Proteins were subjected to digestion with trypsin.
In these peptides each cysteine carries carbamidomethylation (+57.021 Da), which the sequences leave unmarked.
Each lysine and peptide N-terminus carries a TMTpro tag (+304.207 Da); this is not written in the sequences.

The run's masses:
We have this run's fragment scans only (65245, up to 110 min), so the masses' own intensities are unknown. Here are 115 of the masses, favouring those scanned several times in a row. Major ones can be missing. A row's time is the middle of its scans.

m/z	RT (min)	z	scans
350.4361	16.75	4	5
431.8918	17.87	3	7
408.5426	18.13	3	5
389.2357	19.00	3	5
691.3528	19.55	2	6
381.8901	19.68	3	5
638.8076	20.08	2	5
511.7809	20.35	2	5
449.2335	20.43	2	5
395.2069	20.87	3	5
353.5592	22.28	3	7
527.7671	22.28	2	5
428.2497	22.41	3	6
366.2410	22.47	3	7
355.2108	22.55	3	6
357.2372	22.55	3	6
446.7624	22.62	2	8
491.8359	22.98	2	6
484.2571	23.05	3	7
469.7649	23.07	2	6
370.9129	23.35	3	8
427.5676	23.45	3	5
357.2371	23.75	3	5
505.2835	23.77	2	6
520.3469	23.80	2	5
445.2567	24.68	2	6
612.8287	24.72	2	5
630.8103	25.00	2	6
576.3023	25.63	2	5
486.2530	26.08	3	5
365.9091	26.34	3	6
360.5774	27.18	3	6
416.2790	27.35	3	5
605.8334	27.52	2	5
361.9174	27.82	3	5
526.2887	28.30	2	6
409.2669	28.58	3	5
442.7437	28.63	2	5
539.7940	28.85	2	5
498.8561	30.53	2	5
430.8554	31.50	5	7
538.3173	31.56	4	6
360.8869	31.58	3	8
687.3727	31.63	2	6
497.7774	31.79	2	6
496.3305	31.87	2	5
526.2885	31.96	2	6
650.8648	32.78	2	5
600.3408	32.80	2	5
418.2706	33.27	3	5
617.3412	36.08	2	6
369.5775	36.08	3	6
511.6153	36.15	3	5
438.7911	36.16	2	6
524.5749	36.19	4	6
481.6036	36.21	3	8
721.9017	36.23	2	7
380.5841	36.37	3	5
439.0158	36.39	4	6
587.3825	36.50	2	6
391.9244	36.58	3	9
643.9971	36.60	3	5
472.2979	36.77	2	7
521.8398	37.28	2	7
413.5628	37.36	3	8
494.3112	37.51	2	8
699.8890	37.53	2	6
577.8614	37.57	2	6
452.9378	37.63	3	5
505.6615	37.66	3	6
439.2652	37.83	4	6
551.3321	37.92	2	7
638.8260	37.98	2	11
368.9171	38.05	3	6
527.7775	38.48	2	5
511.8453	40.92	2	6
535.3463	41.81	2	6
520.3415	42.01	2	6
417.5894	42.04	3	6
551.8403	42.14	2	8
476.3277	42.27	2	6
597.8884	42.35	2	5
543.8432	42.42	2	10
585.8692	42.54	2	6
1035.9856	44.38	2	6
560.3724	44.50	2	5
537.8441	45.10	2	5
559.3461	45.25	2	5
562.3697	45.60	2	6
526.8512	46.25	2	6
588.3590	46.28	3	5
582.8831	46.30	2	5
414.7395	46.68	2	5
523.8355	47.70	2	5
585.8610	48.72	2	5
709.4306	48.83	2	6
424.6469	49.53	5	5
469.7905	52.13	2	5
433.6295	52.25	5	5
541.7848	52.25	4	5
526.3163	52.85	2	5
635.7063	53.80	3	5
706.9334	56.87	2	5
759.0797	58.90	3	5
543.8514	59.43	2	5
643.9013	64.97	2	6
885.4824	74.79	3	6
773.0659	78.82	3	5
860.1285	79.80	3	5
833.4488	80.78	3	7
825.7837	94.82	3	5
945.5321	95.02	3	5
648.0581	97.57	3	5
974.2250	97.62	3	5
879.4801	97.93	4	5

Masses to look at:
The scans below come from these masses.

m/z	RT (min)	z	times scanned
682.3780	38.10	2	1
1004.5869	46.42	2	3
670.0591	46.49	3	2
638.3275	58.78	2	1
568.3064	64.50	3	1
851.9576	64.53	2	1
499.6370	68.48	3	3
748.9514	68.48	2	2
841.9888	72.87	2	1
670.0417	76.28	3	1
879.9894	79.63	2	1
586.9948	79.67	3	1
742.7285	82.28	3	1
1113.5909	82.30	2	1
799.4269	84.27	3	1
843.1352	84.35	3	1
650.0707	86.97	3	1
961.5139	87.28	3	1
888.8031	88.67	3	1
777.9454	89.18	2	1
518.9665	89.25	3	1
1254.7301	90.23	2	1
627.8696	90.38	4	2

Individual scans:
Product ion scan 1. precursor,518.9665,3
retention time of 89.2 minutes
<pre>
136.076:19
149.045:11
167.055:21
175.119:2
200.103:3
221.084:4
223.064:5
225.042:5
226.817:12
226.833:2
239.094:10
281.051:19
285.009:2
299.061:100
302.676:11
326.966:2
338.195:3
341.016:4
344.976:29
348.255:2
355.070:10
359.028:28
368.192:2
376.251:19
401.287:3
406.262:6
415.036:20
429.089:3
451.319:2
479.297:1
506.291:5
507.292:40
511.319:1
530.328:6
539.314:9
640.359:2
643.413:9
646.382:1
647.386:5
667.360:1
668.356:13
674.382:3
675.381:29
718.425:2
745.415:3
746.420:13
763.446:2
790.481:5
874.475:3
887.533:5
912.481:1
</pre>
Peak annotations:
175.119 y1 +R
401.287 y3 +LL
530.328 y4 +E
643.413 y5 +I
790.481 y6 +F
887.533 y7 +P
376.251 b1 +A
539.314 b2 +Y
668.356 b3 +E
912.481 b5 +PF
348.255 a1
511.319 a2
640.359 a3
136.076 Y immonium
Assignment: AYEPFIELLR
Probability correct: 0.99
Competing matches: none close

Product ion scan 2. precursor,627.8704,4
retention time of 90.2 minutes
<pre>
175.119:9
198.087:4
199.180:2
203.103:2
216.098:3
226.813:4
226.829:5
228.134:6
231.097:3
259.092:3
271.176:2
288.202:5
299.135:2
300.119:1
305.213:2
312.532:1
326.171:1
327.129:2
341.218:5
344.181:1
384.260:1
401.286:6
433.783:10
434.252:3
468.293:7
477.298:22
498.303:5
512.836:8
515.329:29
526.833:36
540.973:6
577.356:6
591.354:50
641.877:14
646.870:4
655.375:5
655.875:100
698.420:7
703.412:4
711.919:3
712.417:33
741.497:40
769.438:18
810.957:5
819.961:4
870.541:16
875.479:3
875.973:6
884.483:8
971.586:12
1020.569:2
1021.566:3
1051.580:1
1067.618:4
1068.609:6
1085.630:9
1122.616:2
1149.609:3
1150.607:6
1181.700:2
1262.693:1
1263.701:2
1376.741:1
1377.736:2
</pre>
Peak annotations:
175.119 y1 +R
288.202 y2 +L
401.286 y3 +L
515.329 y4 +N
741.497 y6 +LL
870.541 y7 +E
971.586 y8 +T
1085.630 y9 +N
434.252 b1 +E
433.783 b2²⁺ +K
477.298 b3²⁺ +S
526.833 b4²⁺ +V
1181.700 b5 +E
591.354 b5²⁺
655.875 b6²⁺ +E
712.417 b7²⁺ +L
769.438 b8²⁺ +N
819.961 b9²⁺ +T
884.483 b10²⁺ +E
271.176 y2-NH3
384.260 y3-NH3
498.303 y4-NH3
1067.618 y9-H2O
1068.609 y9-NH3
655.375 y11-H2O²⁺
468.293 b3-H2O²⁺
646.870 b6-H2O²⁺
703.412 b7-H2O²⁺
810.957 b9-H2O²⁺
875.479 b10-H2O²⁺
875.973 b10-NH3²⁺
198.087 int NT-H2O
203.103 int TE-CO
216.098 int NT
228.134 int LN
231.097 int TE
259.092 int EE
326.171 int TEL-H2O
341.218 int LLN
344.181 int TEL
305.213 whole tag
Assignment: EKSVEELNTELLNLLR
Probability correct: 0.99
Competing matches: none close

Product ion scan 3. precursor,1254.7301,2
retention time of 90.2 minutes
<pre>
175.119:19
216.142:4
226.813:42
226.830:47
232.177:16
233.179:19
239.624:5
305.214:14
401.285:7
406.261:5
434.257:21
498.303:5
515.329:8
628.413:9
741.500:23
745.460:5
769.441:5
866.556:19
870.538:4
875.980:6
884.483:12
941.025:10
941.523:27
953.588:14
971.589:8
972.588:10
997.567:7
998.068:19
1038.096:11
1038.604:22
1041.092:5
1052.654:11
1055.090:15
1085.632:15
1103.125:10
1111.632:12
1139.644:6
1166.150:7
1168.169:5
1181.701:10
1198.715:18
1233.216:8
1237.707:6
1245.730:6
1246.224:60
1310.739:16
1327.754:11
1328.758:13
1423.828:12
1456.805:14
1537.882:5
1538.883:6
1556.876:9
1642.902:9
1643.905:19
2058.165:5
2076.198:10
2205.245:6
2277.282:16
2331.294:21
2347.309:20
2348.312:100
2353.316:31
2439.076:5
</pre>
The same neutral mass as scan 2, in a different charge state and at about the same time. Shared peaks include that scan's b10²⁺, y1, y3, y4, y6, y7, y8 and y9.
Peak annotations:
175.119 y1 +R
401.285 y3 +LL
515.329 y4 +N
628.413 y5 +L
741.500 y6 +L
870.538 y7 +E
971.589 y8 +T
1085.632 y9 +N
1198.715 y10 +L
1327.754 y11 +E
1456.805 y12 +E
1642.902 y14 +SV
1038.096 y15²⁺ +K
434.257 b1 +E
866.556 b2 +K
953.588 b3 +S
1052.654 b4 +V
1181.701 b5 +E
1310.739 b6 +E
1423.828 b7 +L
1537.882 b8 +N
769.441 b8²⁺
884.483 b10²⁺ +TE
941.025 b11²⁺ +L
997.567 b12²⁺ +L
498.303 y4-NH3
2058.165 y15-NH3
875.980 b10-NH3²⁺
406.261 a1
1245.730 precursor-H2O²⁺
1246.224 precursor-NH3²⁺
305.214 whole tag
1038.604 y15²⁺ isotope
1328.758 y11 isotope
1538.883 b8 isotope
Assignment: EKSVEELNTELLNLLR
Probability correct: 0.99
Competing matches: none close

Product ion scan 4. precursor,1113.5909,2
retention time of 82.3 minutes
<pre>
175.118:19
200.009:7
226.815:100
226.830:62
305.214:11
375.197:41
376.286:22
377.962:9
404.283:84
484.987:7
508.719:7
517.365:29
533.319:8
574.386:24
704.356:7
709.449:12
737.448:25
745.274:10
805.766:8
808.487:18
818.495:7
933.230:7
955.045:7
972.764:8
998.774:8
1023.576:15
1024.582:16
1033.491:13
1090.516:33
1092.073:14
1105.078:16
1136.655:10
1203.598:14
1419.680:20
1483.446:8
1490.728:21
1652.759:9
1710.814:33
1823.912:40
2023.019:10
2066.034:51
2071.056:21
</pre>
Peak annotations:
175.118 y1 +R
375.197 y3 +AE
704.356 y6 +LTD
1033.491 y9 +PMT
1090.516 y10 +G
1203.598 y11 +I
404.283 b1 +V
517.365 b2 +I
574.386 b3 +G
737.448 b4 +Y
808.487 b5 +A
1023.576 b7 +SQ
1136.655 b8 +I
376.286 a1
709.449 a4
1105.078 precursor-NH3²⁺
305.214 whole tag
1024.582 b7 isotope
Assignment: VIGYASQIGPMTLTDAER
Probability correct: 0.99
Competing matches: none close

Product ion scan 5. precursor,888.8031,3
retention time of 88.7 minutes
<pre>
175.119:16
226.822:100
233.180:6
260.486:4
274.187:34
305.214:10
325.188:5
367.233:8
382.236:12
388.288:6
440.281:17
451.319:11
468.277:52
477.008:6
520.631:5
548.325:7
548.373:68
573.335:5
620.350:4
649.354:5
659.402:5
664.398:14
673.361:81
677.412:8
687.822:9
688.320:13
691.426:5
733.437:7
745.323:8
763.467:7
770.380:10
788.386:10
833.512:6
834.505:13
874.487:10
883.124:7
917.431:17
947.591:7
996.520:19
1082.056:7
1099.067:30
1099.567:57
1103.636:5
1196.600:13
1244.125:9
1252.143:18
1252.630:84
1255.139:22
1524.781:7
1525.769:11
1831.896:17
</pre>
Peak annotations:
175.119 y1 +R
274.187 y2 +V
673.361 y6
788.386 y7 +N(deam)
917.431 y8 +E
687.822 y11²⁺ +WRD
1099.067 y19²⁺
468.277 b1 +Y
664.398 b3 +PV
763.467 b4 +V
834.505 b5 +A
947.591 b6 +L
874.487 b12²⁺
996.520 b14²⁺ +EN(deam)
1082.056 b16²⁺ +GN
770.380 y7-H2O
440.281 a1
883.124 precursor-NH3³⁺
367.233 int PVVA
305.214 whole tag
688.320 y11²⁺ isotope
1099.567 y19²⁺ isotope
Assignment: YPVVALITEWRDEN(deam)GNVEVR
Probability correct: 0.99
Competing matches: none close

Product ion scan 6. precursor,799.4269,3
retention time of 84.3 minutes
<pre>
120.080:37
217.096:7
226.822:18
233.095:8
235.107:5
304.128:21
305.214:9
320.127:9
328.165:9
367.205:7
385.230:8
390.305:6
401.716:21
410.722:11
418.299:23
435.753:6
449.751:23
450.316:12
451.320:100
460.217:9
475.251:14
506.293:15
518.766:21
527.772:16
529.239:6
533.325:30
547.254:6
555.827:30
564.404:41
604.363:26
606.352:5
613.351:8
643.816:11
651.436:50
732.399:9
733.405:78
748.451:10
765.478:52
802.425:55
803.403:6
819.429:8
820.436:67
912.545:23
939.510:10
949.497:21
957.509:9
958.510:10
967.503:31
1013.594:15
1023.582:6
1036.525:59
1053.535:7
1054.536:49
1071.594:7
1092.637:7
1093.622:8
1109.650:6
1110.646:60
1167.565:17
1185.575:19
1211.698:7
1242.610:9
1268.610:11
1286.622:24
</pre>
Peak annotations:
451.320 y1 +K
564.404 y2 +L
651.436 y3 +S
765.478 y4 +N
912.545 y5 +F
1013.594 y6 +T
1110.646 y7 +P
555.827 y7²⁺
1211.698 y8 +T
606.352 y8²⁺
418.299 b1 +I
533.325 b2 +D
604.363 b3 +A
733.405 b4 +E
820.436 b5 +S
967.503 b6 +F
1054.536 b7 +S
1185.575 b8 +M
1286.622 b9 +T
748.451 y4-NH3
1092.637 y7-H2O
1093.622 y7-NH3
802.425 b5-H2O
949.497 b6-H2O
1036.525 b7-H2O
1167.565 b8-H2O
1268.610 b9-H2O
390.305 a1
939.510 a6
217.096 int SF-H2O
233.095 int MT
235.107 int SF
320.127 int SMT
460.217 int PTFN
547.254 int PTFNS
120.080 F immonium
305.214 whole tag
Assignment: IDAESFSMTPTFNSLK
Probability correct: 0.99
Competing matches: none close

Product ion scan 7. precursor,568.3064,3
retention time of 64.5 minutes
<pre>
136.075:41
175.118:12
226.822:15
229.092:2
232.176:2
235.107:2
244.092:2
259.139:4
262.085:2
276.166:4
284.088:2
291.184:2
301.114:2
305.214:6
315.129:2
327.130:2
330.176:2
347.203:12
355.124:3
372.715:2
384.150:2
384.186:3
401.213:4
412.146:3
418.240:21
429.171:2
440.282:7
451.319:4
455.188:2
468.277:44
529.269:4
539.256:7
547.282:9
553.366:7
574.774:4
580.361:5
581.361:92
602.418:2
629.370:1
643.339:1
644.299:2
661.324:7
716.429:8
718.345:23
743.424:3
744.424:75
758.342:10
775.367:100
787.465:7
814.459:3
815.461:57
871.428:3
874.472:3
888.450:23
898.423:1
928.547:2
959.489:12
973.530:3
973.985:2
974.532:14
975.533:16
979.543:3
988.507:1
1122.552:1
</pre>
Peak annotations:
175.118 y1 +R
276.166 y2 +T
347.203 y3 +A
418.240 y4 +A
547.282 y5 +E
661.324 y6 +N
718.345 y7 +G
775.367 y8 +G
888.450 y9 +L
959.489 y10 +A
1122.552 y11 +Y
468.277 b1 +Y
581.361 b2 +I
744.424 b3 +Y
815.461 b4 +A
928.547 b5 +L
259.139 y2-NH3
330.176 y3-NH3
401.213 y4-NH3
529.269 y5-H2O
644.299 y6-NH3
758.342 y8-NH3
871.428 y9-NH3
440.282 a1
553.366 a2
716.429 a3
787.465 a4
229.092 int GGN
235.107 int YA
244.092 int NE
301.114 int GNE
315.129 int NEA
136.075 Y immonium
305.214 whole tag
Assignment: YIYALGGNEAATR
Probability correct: 0.99
Competing matches: none close

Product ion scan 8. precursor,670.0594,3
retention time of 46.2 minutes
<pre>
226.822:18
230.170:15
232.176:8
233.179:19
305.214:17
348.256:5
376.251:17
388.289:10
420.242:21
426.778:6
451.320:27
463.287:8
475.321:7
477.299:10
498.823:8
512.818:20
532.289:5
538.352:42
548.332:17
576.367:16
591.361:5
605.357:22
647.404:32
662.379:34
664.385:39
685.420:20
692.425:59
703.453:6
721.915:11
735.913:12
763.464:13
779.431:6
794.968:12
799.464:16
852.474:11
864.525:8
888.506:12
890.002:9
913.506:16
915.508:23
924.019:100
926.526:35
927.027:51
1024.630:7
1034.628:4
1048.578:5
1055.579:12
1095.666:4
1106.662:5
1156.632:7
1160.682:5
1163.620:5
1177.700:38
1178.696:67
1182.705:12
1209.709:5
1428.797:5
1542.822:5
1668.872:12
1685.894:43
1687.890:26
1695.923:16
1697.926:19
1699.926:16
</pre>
Peak annotations:
451.320 y1 +K
538.352 y2 +S
685.420 y3 +F
799.464 y4 +N
913.506 y5 +N
1055.579 y7 +AA
1156.632 y8 +T
794.968 y9²⁺ +K
420.242 b1 +D
426.778 b2²⁺ +K
477.299 b3²⁺ +T
1024.630 b4 +A
512.818 b4²⁺
1095.666 b5 +A
548.332 b5²⁺
1209.709 b6 +N
605.357 b6²⁺
662.379 b7²⁺ +N
735.913 b8²⁺ +F
779.431 b9²⁺ +S
664.385 precursor-NH3³⁺
305.214 whole tag
Assignment: DKTAANNFSK
Probability correct: 0.99
Competing matches: none close
Probable co-eluting peptide: ASLAPGSK (2+), giving b2 463.287, b3 576.367, b4 647.404, y4 692.425, y5 763.464, b7 888.506

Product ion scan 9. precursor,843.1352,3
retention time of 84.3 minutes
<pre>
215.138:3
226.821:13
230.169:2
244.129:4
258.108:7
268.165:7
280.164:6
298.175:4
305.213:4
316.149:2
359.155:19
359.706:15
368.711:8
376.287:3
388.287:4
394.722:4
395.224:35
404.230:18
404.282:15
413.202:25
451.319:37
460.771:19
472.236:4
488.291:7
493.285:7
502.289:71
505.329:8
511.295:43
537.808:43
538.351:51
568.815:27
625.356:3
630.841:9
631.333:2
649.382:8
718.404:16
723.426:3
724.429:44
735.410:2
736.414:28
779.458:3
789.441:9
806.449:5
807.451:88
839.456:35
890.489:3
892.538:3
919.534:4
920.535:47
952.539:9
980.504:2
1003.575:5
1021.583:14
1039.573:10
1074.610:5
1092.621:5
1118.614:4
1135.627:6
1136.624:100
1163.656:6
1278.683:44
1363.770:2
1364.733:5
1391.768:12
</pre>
Peak annotations:
451.319 y1 +K
538.351 y2 +S
724.429 y3 +W
839.456 y4 +D
952.539 y5 +L
1039.573 y6 +S
1136.624 y7 +P
568.815 y7²⁺
625.356 y8²⁺ +I
1364.733 y9 +D
404.282 b1 +V
505.329 b2 +T
649.382 b4 +SG
736.414 b5 +S
807.451 b6 +A
920.535 b7 +L
1021.583 b8 +T
1092.621 b9 +A
1163.656 b10 +A
1278.683 b11 +D
1391.768 b12 +I
1118.614 y7-H2O
789.441 b6-H2O
1003.575 b8-H2O
1074.610 b9-H2O
376.287 a1
779.458 a6
892.538 a7
1363.770 a12
215.138 int LT
244.129 int TAA
258.108 int AAD
280.164 int IPS-H2O
298.175 int IPS
316.149 int SLD
359.155 int TAAD
413.202 int DIPS
305.213 whole tag
Assignment: VTSGSALTAADIPSLDWSK
Probability correct: 0.99
Competing matches: none close

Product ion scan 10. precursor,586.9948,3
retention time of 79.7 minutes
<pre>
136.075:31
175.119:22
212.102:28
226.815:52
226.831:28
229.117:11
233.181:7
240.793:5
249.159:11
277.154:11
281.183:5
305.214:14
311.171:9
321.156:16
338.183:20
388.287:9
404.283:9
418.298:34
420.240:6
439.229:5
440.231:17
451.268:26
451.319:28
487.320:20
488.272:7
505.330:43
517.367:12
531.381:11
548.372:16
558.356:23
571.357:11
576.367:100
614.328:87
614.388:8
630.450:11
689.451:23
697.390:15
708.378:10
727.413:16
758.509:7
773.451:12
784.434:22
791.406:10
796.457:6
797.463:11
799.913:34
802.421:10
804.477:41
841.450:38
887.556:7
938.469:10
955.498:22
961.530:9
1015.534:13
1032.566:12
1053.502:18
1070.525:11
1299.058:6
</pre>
Peak annotations:
175.119 y1 +R
338.183 y2 +Y
451.268 y3 +L
614.328 y4 +Y
727.413 y5 +I
784.434 y6 +G
841.450 y7 +G
955.498 y8 +N
1070.525 y9 +D
418.298 b1 +L
505.330 b2 +S
576.367 b3 +A
689.451 b4 +L
804.477 b5 +D
1032.566 b8 +NGG
321.156 y2-NH3
938.469 y8-NH3
1053.502 y9-NH3
487.320 b2-H2O
558.356 b3-H2O
1015.534 b8-NH3
548.372 a3
229.117 int LD
249.159 int IY-CO
277.154 int IY
136.075 Y immonium
305.214 whole tag
Assignment: LSALDNGGIYLYR
Probability correct: 0.99
Competing matches: none close

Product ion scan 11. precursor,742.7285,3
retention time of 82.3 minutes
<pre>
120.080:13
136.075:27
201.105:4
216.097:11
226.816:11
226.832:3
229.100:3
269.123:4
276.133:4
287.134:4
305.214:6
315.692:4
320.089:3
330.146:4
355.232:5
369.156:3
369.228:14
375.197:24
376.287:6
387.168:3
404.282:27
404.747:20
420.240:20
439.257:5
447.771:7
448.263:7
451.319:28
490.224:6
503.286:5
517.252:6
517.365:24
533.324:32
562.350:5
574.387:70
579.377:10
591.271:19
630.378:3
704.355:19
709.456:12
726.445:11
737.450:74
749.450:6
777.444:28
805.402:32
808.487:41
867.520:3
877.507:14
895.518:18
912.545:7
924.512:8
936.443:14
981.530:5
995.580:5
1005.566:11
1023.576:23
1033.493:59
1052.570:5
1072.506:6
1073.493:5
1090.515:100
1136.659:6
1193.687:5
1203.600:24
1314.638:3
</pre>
Same neutral mass as scan 4, at another charge and at about the same time. The peaks in common include that scan's b5, b7, b8, y3, y6, y9, y10 and y11.
Peak annotations:
375.197 y3 +AER
490.224 y4 +D
591.271 y5 +T
704.355 y6 +L
805.402 y7 +T
936.443 y8 +M
1033.493 y9 +P
517.252 y9²⁺
1090.515 y10 +G
1203.600 y11 +I
404.282 b1 +V
517.365 b2 +I
574.387 b3 +G
737.450 b4 +Y
808.487 b5 +A
895.518 b6 +S
1023.576 b7 +Q
1136.659 b8 +I
1193.687 b9 +G
287.134 y2-NH3
1072.506 y10-H2O
1073.493 y10-NH3
1314.638 y12-NH3
877.507 b6-H2O
1005.566 b7-H2O
376.287 a1
709.456 a4
867.520 a6
995.580 a7
201.105 int PM-CO
216.097 int SQ
229.100 int PM
330.146 int PMT
387.168 int GPMT
136.075 Y immonium
305.214 whole tag
Assignment: VIGYASQIGPMTLTDAER
Probability correct: 0.99
Competing matches: none close

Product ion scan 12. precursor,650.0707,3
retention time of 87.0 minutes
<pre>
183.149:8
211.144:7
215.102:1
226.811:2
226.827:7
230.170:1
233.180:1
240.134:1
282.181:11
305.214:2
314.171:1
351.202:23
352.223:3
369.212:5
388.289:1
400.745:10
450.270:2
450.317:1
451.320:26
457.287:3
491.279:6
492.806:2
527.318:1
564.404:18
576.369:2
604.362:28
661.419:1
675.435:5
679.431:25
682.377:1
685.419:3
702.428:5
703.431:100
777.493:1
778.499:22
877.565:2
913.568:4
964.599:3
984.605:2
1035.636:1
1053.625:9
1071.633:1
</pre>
Peak annotations:
451.320 y1 +K
564.404 y2 +I
679.431 y3 +D
778.499 y4 +V
877.565 y5 +V
964.599 y6 +S
1035.636 y7 +A
491.279 b2 +GE
604.362 b3 +L
703.431 b4 +V
913.568 b6 +PI
984.605 b7 +A
1071.633 b8 +S
661.419 y3-H2O
685.419 b4-H2O
1053.625 b8-H2O
576.369 a3
675.435 a4
183.149 int PI-CO
211.144 int PI
215.102 int VD
282.181 int PIA
314.171 int VVD
369.212 int PIAS
305.214 whole tag
Assignment: GELVPIASVVDIK
Probability correct: 0.99
Competing matches: none close

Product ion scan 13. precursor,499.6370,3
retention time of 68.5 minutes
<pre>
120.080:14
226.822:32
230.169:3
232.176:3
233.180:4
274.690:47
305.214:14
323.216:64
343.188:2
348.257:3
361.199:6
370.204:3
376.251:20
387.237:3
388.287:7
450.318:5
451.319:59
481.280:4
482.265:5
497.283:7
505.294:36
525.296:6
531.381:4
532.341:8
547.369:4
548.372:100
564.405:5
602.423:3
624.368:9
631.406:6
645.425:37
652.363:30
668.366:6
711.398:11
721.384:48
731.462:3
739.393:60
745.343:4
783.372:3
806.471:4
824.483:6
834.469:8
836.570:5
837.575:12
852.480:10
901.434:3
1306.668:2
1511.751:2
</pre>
Peak annotations:
451.319 y1 +K
548.372 y2 +P
274.690 y2²⁺
645.425 y3 +P
323.216 y3²⁺
376.251 b1 +A
505.294 b2 +E
652.363 b3 +F
739.393 b4 +S
852.480 b5 +L
721.384 b4-H2O
834.469 b5-H2O
348.257 a1
624.368 a3
711.398 a4
824.483 a5
120.080 F immonium
305.214 whole tag
Assignment: AEFSLPPK
Probability correct: 0.99
Competing matches: none close

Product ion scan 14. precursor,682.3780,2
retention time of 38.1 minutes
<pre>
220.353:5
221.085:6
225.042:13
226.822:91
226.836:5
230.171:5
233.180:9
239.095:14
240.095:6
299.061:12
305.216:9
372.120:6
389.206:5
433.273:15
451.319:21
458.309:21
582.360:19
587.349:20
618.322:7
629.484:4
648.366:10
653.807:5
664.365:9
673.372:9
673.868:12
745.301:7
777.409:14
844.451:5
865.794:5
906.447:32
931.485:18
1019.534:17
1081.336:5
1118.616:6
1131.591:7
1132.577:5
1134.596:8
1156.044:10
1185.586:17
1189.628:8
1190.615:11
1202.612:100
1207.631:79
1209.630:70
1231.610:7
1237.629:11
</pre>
Peak annotations:
458.309 y4
587.349 y5 +E
844.451 y7 +QE
931.485 y8 +S
433.273 b1 +Q
648.366 b3 +SQ
777.409 b4 +E
906.447 b5 +E
1019.534 b6 +L
1118.616 b7 +V
1189.628 b8 +A
673.372 precursor-H2O²⁺
673.868 precursor-NH3²⁺
305.216 whole tag
Assignment: QSQEELVAR
Probability correct: 0.99
Competing matches: none close

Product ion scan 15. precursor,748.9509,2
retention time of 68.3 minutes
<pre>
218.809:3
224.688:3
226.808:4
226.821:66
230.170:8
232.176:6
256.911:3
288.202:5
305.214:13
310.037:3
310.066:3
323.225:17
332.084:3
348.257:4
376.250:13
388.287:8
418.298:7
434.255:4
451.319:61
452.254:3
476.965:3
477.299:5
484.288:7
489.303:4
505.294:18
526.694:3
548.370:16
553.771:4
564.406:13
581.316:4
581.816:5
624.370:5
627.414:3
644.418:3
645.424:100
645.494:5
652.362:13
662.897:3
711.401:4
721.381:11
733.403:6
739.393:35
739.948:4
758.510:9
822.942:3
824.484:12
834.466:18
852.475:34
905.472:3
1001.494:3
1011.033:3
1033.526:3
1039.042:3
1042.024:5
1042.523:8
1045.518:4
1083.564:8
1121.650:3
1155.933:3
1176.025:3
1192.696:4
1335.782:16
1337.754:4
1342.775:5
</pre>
The same neutral mass as scan 13, in a different charge state and at about the same time. Shared peaks include scan 13's b1, b2, b3, b4, b5, y1, y2 and y3.
Peak annotations:
451.319 y1 +K
548.370 y2 +P
645.424 y3 +P
758.510 y4 +L
1121.650 y7 +EFS
376.250 b1 +A
505.294 b2 +E
652.362 b3 +F
739.393 b4 +S
852.475 b5 +L
627.414 y3-H2O
721.381 b4-H2O
834.466 b5-H2O
348.257 a1
477.299 a2
624.370 a3
711.401 a4
824.484 a5
739.948 precursor-H2O²⁺
305.214 whole tag
Assignment: AEFSLPPK
Probability correct: 0.99
Competing matches: none close

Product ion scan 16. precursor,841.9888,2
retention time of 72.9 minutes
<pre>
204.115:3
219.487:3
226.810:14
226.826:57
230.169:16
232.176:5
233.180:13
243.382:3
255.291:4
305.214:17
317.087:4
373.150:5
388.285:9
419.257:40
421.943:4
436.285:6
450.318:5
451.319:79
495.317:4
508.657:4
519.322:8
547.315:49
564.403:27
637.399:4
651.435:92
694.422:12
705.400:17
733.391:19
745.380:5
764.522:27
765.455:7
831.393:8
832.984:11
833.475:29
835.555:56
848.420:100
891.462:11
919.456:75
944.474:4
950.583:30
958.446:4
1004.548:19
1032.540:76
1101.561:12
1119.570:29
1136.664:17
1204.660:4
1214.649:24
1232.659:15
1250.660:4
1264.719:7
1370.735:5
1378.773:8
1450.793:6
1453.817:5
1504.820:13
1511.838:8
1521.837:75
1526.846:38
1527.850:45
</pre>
Peak annotations:
451.319 y1 +K
564.403 y2 +L
651.435 y3 +S
764.522 y4 +I
835.555 y5 +A
950.583 y6 +D
1136.664 y7 +W
1264.719 y8 +Q
419.257 b1 +N
547.315 b2 +Q
733.391 b3 +W
848.420 b4 +D
919.456 b5 +A
1032.540 b6 +I
1119.570 b7 +S
1232.659 b8 +L
831.393 b4-NH3
1101.561 b7-H2O
1214.649 b8-H2O
519.322 a2
705.400 a3
891.462 a5
1004.548 a6
1204.660 a8
832.984 precursor-H2O²⁺
833.475 precursor-NH3²⁺
373.150 int WDA
305.214 whole tag
Assignment: NQWDAISLK
Probability correct: 0.99
Competing matches: none close

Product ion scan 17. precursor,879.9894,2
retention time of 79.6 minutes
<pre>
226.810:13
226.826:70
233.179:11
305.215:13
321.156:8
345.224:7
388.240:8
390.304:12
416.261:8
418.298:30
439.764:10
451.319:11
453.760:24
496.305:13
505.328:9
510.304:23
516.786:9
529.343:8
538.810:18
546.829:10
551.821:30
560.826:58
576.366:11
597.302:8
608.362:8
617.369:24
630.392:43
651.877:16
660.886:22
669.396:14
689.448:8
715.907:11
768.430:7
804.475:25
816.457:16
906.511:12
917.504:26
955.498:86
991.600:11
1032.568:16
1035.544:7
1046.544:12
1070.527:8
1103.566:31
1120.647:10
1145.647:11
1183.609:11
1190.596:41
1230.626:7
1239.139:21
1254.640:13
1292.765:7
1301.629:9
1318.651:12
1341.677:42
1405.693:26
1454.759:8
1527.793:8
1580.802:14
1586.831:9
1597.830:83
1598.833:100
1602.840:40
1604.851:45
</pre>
Same neutral mass as scan 10, at another charge and at about the same time. Recurring here: that scan's b1, b2, b3, b4, b5, b8, y8 and y9.
Peak annotations:
955.498 y8
1070.527 y9 +D
1183.609 y10 +L
1254.640 y11 +A
1341.677 y12 +S
418.298 b1 +L
505.328 b2 +S
576.366 b3 +A
689.448 b4 +L
804.475 b5 +D
1032.568 b8 +NGG
1145.647 b9 +I
321.156 y2-NH3
597.302 y4-NH3
390.304 a1
305.215 whole tag
Assignment: LSALDNGGIYLYR
Probability correct: 0.99
Competing matches: none close

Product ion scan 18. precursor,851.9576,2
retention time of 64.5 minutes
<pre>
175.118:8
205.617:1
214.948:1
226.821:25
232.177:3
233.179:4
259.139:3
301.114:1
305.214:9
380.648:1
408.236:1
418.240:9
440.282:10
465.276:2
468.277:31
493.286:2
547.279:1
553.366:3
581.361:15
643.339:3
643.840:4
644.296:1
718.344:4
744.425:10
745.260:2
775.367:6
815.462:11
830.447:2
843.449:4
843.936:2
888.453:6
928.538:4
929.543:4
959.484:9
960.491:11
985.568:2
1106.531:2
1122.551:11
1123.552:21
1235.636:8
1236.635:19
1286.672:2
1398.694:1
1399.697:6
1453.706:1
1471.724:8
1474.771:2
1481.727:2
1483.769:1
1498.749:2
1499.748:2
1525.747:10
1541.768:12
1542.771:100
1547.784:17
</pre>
The same neutral mass as scan 7, in a different charge state and at about the same time. Recurring here: scan 7's y1, y4, y5, y7, y8, y9, y10 and y11.
Peak annotations:
175.118 y1 +R
418.240 y4 +AAT
547.279 y5 +E
718.344 y7 +GN
775.367 y8 +G
888.453 y9 +L
959.484 y10 +A
1122.551 y11 +Y
1235.636 y12 +I
468.277 b1 +Y
581.361 b2 +I
744.425 b3 +Y
815.462 b4 +A
928.538 b5 +L
985.568 b6 +G
259.139 y2-NH3
644.296 y6-NH3
440.282 a1
553.366 a2
843.449 precursor-NH3²⁺
301.114 int GNE
305.214 whole tag
929.543 b5 isotope
Assignment: YIYALGGNEAATR
Probability correct: 0.99
Competing matches: none close

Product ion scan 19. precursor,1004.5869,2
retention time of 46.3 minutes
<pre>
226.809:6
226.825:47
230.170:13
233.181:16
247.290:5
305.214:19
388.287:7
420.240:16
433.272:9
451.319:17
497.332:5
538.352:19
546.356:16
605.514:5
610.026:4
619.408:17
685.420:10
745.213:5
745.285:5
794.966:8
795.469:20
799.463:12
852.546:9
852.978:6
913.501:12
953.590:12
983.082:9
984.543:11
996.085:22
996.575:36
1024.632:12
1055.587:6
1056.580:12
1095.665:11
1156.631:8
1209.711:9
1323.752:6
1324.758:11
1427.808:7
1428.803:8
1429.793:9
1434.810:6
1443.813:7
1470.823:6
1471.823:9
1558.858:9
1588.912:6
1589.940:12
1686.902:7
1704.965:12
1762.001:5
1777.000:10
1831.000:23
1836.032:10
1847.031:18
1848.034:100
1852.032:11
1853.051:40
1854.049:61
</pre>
The same neutral mass as scan 8, in a different charge state and at about the same time. The peaks in common include scan 8's y1, y2, y3, y4, y5, y7, y8 and y9²⁺.
Peak annotations:
451.319 y1 +K
538.352 y2 +S
685.420 y3 +F
799.463 y4 +N
913.501 y5 +N
984.543 y6 +A
1055.587 y7 +A
1156.631 y8 +T
1588.912 y9 +K
794.966 y9²⁺
420.240 b1 +D
852.546 b2 +K
953.590 b3 +T
1024.632 b4 +A
1095.665 b5 +A
1209.711 b6 +N
1323.752 b7 +N
1470.823 b8 +F
996.085 precursor-NH3²⁺
305.214 whole tag
1471.823 b8 isotope
Assignment: DKTAANNFSK
Probability correct: 0.99
Competing matches: none close

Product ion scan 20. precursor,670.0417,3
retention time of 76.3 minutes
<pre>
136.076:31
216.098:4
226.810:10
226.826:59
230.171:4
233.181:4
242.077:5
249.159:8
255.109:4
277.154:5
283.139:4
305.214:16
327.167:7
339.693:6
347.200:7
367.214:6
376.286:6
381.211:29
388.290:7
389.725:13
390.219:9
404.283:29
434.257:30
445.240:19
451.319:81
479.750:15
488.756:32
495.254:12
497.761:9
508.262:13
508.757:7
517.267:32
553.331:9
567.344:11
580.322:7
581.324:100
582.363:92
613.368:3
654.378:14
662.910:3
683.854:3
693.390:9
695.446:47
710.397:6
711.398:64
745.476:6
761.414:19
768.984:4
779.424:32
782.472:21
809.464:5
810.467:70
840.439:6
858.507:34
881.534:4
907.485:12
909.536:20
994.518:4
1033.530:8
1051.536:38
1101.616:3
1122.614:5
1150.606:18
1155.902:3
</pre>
Peak annotations:
451.319 y1 +K
582.363 y2 +M
695.446 y3 +L
858.507 y4 +Y
434.257 b1 +E
581.324 b2 +F
779.424 b4 +PT
907.485 b5 +Q
994.518 b6 +S
1051.536 b7 +G
1150.606 b8 +V
761.414 b4-H2O
1033.530 b7-H2O
553.331 a2
1122.614 a8
216.098 int QS
249.159 int YL-CO
277.154 int YL
327.167 int PTQ
136.076 Y immonium
305.214 whole tag
Assignment: EFPTQSGVYLMK
Probability correct: 0.65
Competing matches: EFPTQSGVYIMK (0.35)

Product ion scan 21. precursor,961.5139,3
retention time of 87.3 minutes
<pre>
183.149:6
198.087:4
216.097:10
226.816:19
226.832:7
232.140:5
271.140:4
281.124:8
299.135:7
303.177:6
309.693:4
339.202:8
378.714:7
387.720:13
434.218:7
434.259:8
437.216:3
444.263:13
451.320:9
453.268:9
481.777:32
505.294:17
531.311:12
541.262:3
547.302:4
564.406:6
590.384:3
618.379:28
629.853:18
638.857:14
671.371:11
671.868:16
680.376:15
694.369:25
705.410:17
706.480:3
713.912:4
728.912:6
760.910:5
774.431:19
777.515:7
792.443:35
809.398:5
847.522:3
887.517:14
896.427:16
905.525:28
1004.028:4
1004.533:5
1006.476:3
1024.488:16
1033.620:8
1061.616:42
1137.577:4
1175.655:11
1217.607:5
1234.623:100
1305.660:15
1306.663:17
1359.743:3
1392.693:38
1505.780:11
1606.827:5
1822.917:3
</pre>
Peak annotations:
232.140 y2 +GR
303.177 y3 +A
434.218 y4 +M
547.302 y5 +L
694.369 y6 +F
809.398 y7 +D
896.427 y8 +S
1024.488 y9 +Q
1137.577 y10 +I
1234.623 y11 +P
1305.660 y12 +A
1392.693 y13 +S
1505.780 y14 +L
1606.827 y15 +T
434.259 b1 +E
505.294 b2 +A
618.379 b3 +I
705.410 b4 +S
792.443 b5 +S
905.525 b6 +L
1061.616 b8 +GV
1175.655 b9 +N
1006.476 y9-H2O
1217.607 y11-NH3
774.431 b5-H2O
887.517 b6-H2O
1359.743 b11-H2O
590.384 a3
1033.620 a8
198.087 int NT-H2O
216.097 int NT
271.140 int GVN
339.202 int PIQ
541.262 int PIQSD
1306.663 y12 isotope
Assignment: EAISSLGVNTTLSAPIQSDFLMAGR
Probability correct: 0.99
Competing matches: none close

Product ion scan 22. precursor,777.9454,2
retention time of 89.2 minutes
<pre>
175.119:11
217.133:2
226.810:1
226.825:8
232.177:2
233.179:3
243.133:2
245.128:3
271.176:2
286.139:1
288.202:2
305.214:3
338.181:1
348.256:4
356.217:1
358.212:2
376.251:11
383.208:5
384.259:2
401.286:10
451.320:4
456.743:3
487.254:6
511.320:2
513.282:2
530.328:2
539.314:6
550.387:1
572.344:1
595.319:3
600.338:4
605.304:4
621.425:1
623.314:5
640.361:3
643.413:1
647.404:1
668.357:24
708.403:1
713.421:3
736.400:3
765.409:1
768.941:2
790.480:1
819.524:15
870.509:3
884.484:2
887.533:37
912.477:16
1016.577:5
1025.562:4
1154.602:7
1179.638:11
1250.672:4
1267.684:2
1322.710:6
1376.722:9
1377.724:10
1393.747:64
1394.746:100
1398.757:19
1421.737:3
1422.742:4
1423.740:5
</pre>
The same neutral mass as scan 1, at another charge and at about the same time. The peaks in common include scan 1's b3, b5, y1, y3, y4, y5, y6 and y7.
Peak annotations:
175.119 y1 +R
288.202 y2 +L
401.286 y3 +L
530.328 y4 +E
643.413 y5 +I
790.480 y6 +F
887.533 y7 +P
1016.577 y8 +E
1179.638 y9 +Y
376.251 b1 +A
539.314 b2 +Y
668.357 b3 +E
765.409 b4 +P
912.477 b5 +F
1025.562 b6 +I
1154.602 b7 +E
1267.684 b8 +L
271.176 y2-NH3
384.259 y3-NH3
870.509 y7-NH3
348.256 a1
511.320 a2
640.361 a3
884.484 a5
768.941 precursor-H2O²⁺
356.217 int IEL
358.212 int PFI
487.254 int EPFI
600.338 int PFIEL
713.421 int PFIELL
305.214 whole tag
Assignment: AYEPFIELLR
Probability correct: 0.99
Competing matches: none close

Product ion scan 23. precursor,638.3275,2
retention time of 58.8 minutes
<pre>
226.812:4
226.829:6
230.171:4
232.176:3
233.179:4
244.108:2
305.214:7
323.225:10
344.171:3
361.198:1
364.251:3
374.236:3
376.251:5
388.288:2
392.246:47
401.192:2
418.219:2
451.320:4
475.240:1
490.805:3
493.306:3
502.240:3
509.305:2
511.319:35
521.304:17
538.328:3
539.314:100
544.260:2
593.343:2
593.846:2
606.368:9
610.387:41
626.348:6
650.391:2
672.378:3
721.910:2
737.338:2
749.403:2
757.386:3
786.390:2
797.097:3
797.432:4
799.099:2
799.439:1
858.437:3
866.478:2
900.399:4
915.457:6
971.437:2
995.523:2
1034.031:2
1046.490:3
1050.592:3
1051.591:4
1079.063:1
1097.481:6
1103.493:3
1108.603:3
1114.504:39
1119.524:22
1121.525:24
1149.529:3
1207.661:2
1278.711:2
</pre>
Peak annotations:
361.198 y2 +WR
418.219 y3 +G
737.338 y6 +SMT
900.399 y7 +Y
376.251 b1 +A
539.314 b2 +Y
626.348 b3 +S
757.386 b4 +M
858.437 b5 +T
915.457 b6 +G
344.171 y2-NH3
401.192 y3-NH3
502.240 y4-NH3
521.304 b2-H2O
511.319 a2
305.214 whole tag
Assignment: AYSMTGWR
Probability correct: 0.99
Competing matches: none close

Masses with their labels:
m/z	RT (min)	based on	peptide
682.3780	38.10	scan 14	QSQEELVAR
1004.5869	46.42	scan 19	DKTAANNFSK
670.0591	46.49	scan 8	DKTAANNFSK
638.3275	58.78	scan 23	AYSMTGWR
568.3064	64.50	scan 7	YIYALGGNEAATR
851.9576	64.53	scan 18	YIYALGGNEAATR
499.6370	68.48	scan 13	AEFSLPPK
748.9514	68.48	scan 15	AEFSLPPK
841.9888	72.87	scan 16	NQWDAISLK
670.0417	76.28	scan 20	EFPTQSGVYLMK (I or L uncertain)
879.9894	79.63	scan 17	LSALDNGGIYLYR
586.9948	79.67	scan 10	LSALDNGGIYLYR
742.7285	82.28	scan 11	VIGYASQIGPMTLTDAER
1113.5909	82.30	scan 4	VIGYASQIGPMTLTDAER
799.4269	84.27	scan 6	IDAESFSMTPTFNSLK
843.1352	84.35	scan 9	VTSGSALTAADIPSLDWSK
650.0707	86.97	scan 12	GELVPIASVVDIK
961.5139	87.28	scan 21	EAISSLGVNTTLSAPIQSDFLMAGR
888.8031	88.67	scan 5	YPVVALITEWRDEN(deam)GNVEVR
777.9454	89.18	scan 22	AYEPFIELLR
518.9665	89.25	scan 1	AYEPFIELLR
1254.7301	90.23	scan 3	EKSVEELNTELLNLLR
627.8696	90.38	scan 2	EKSVEELNTELLNLLR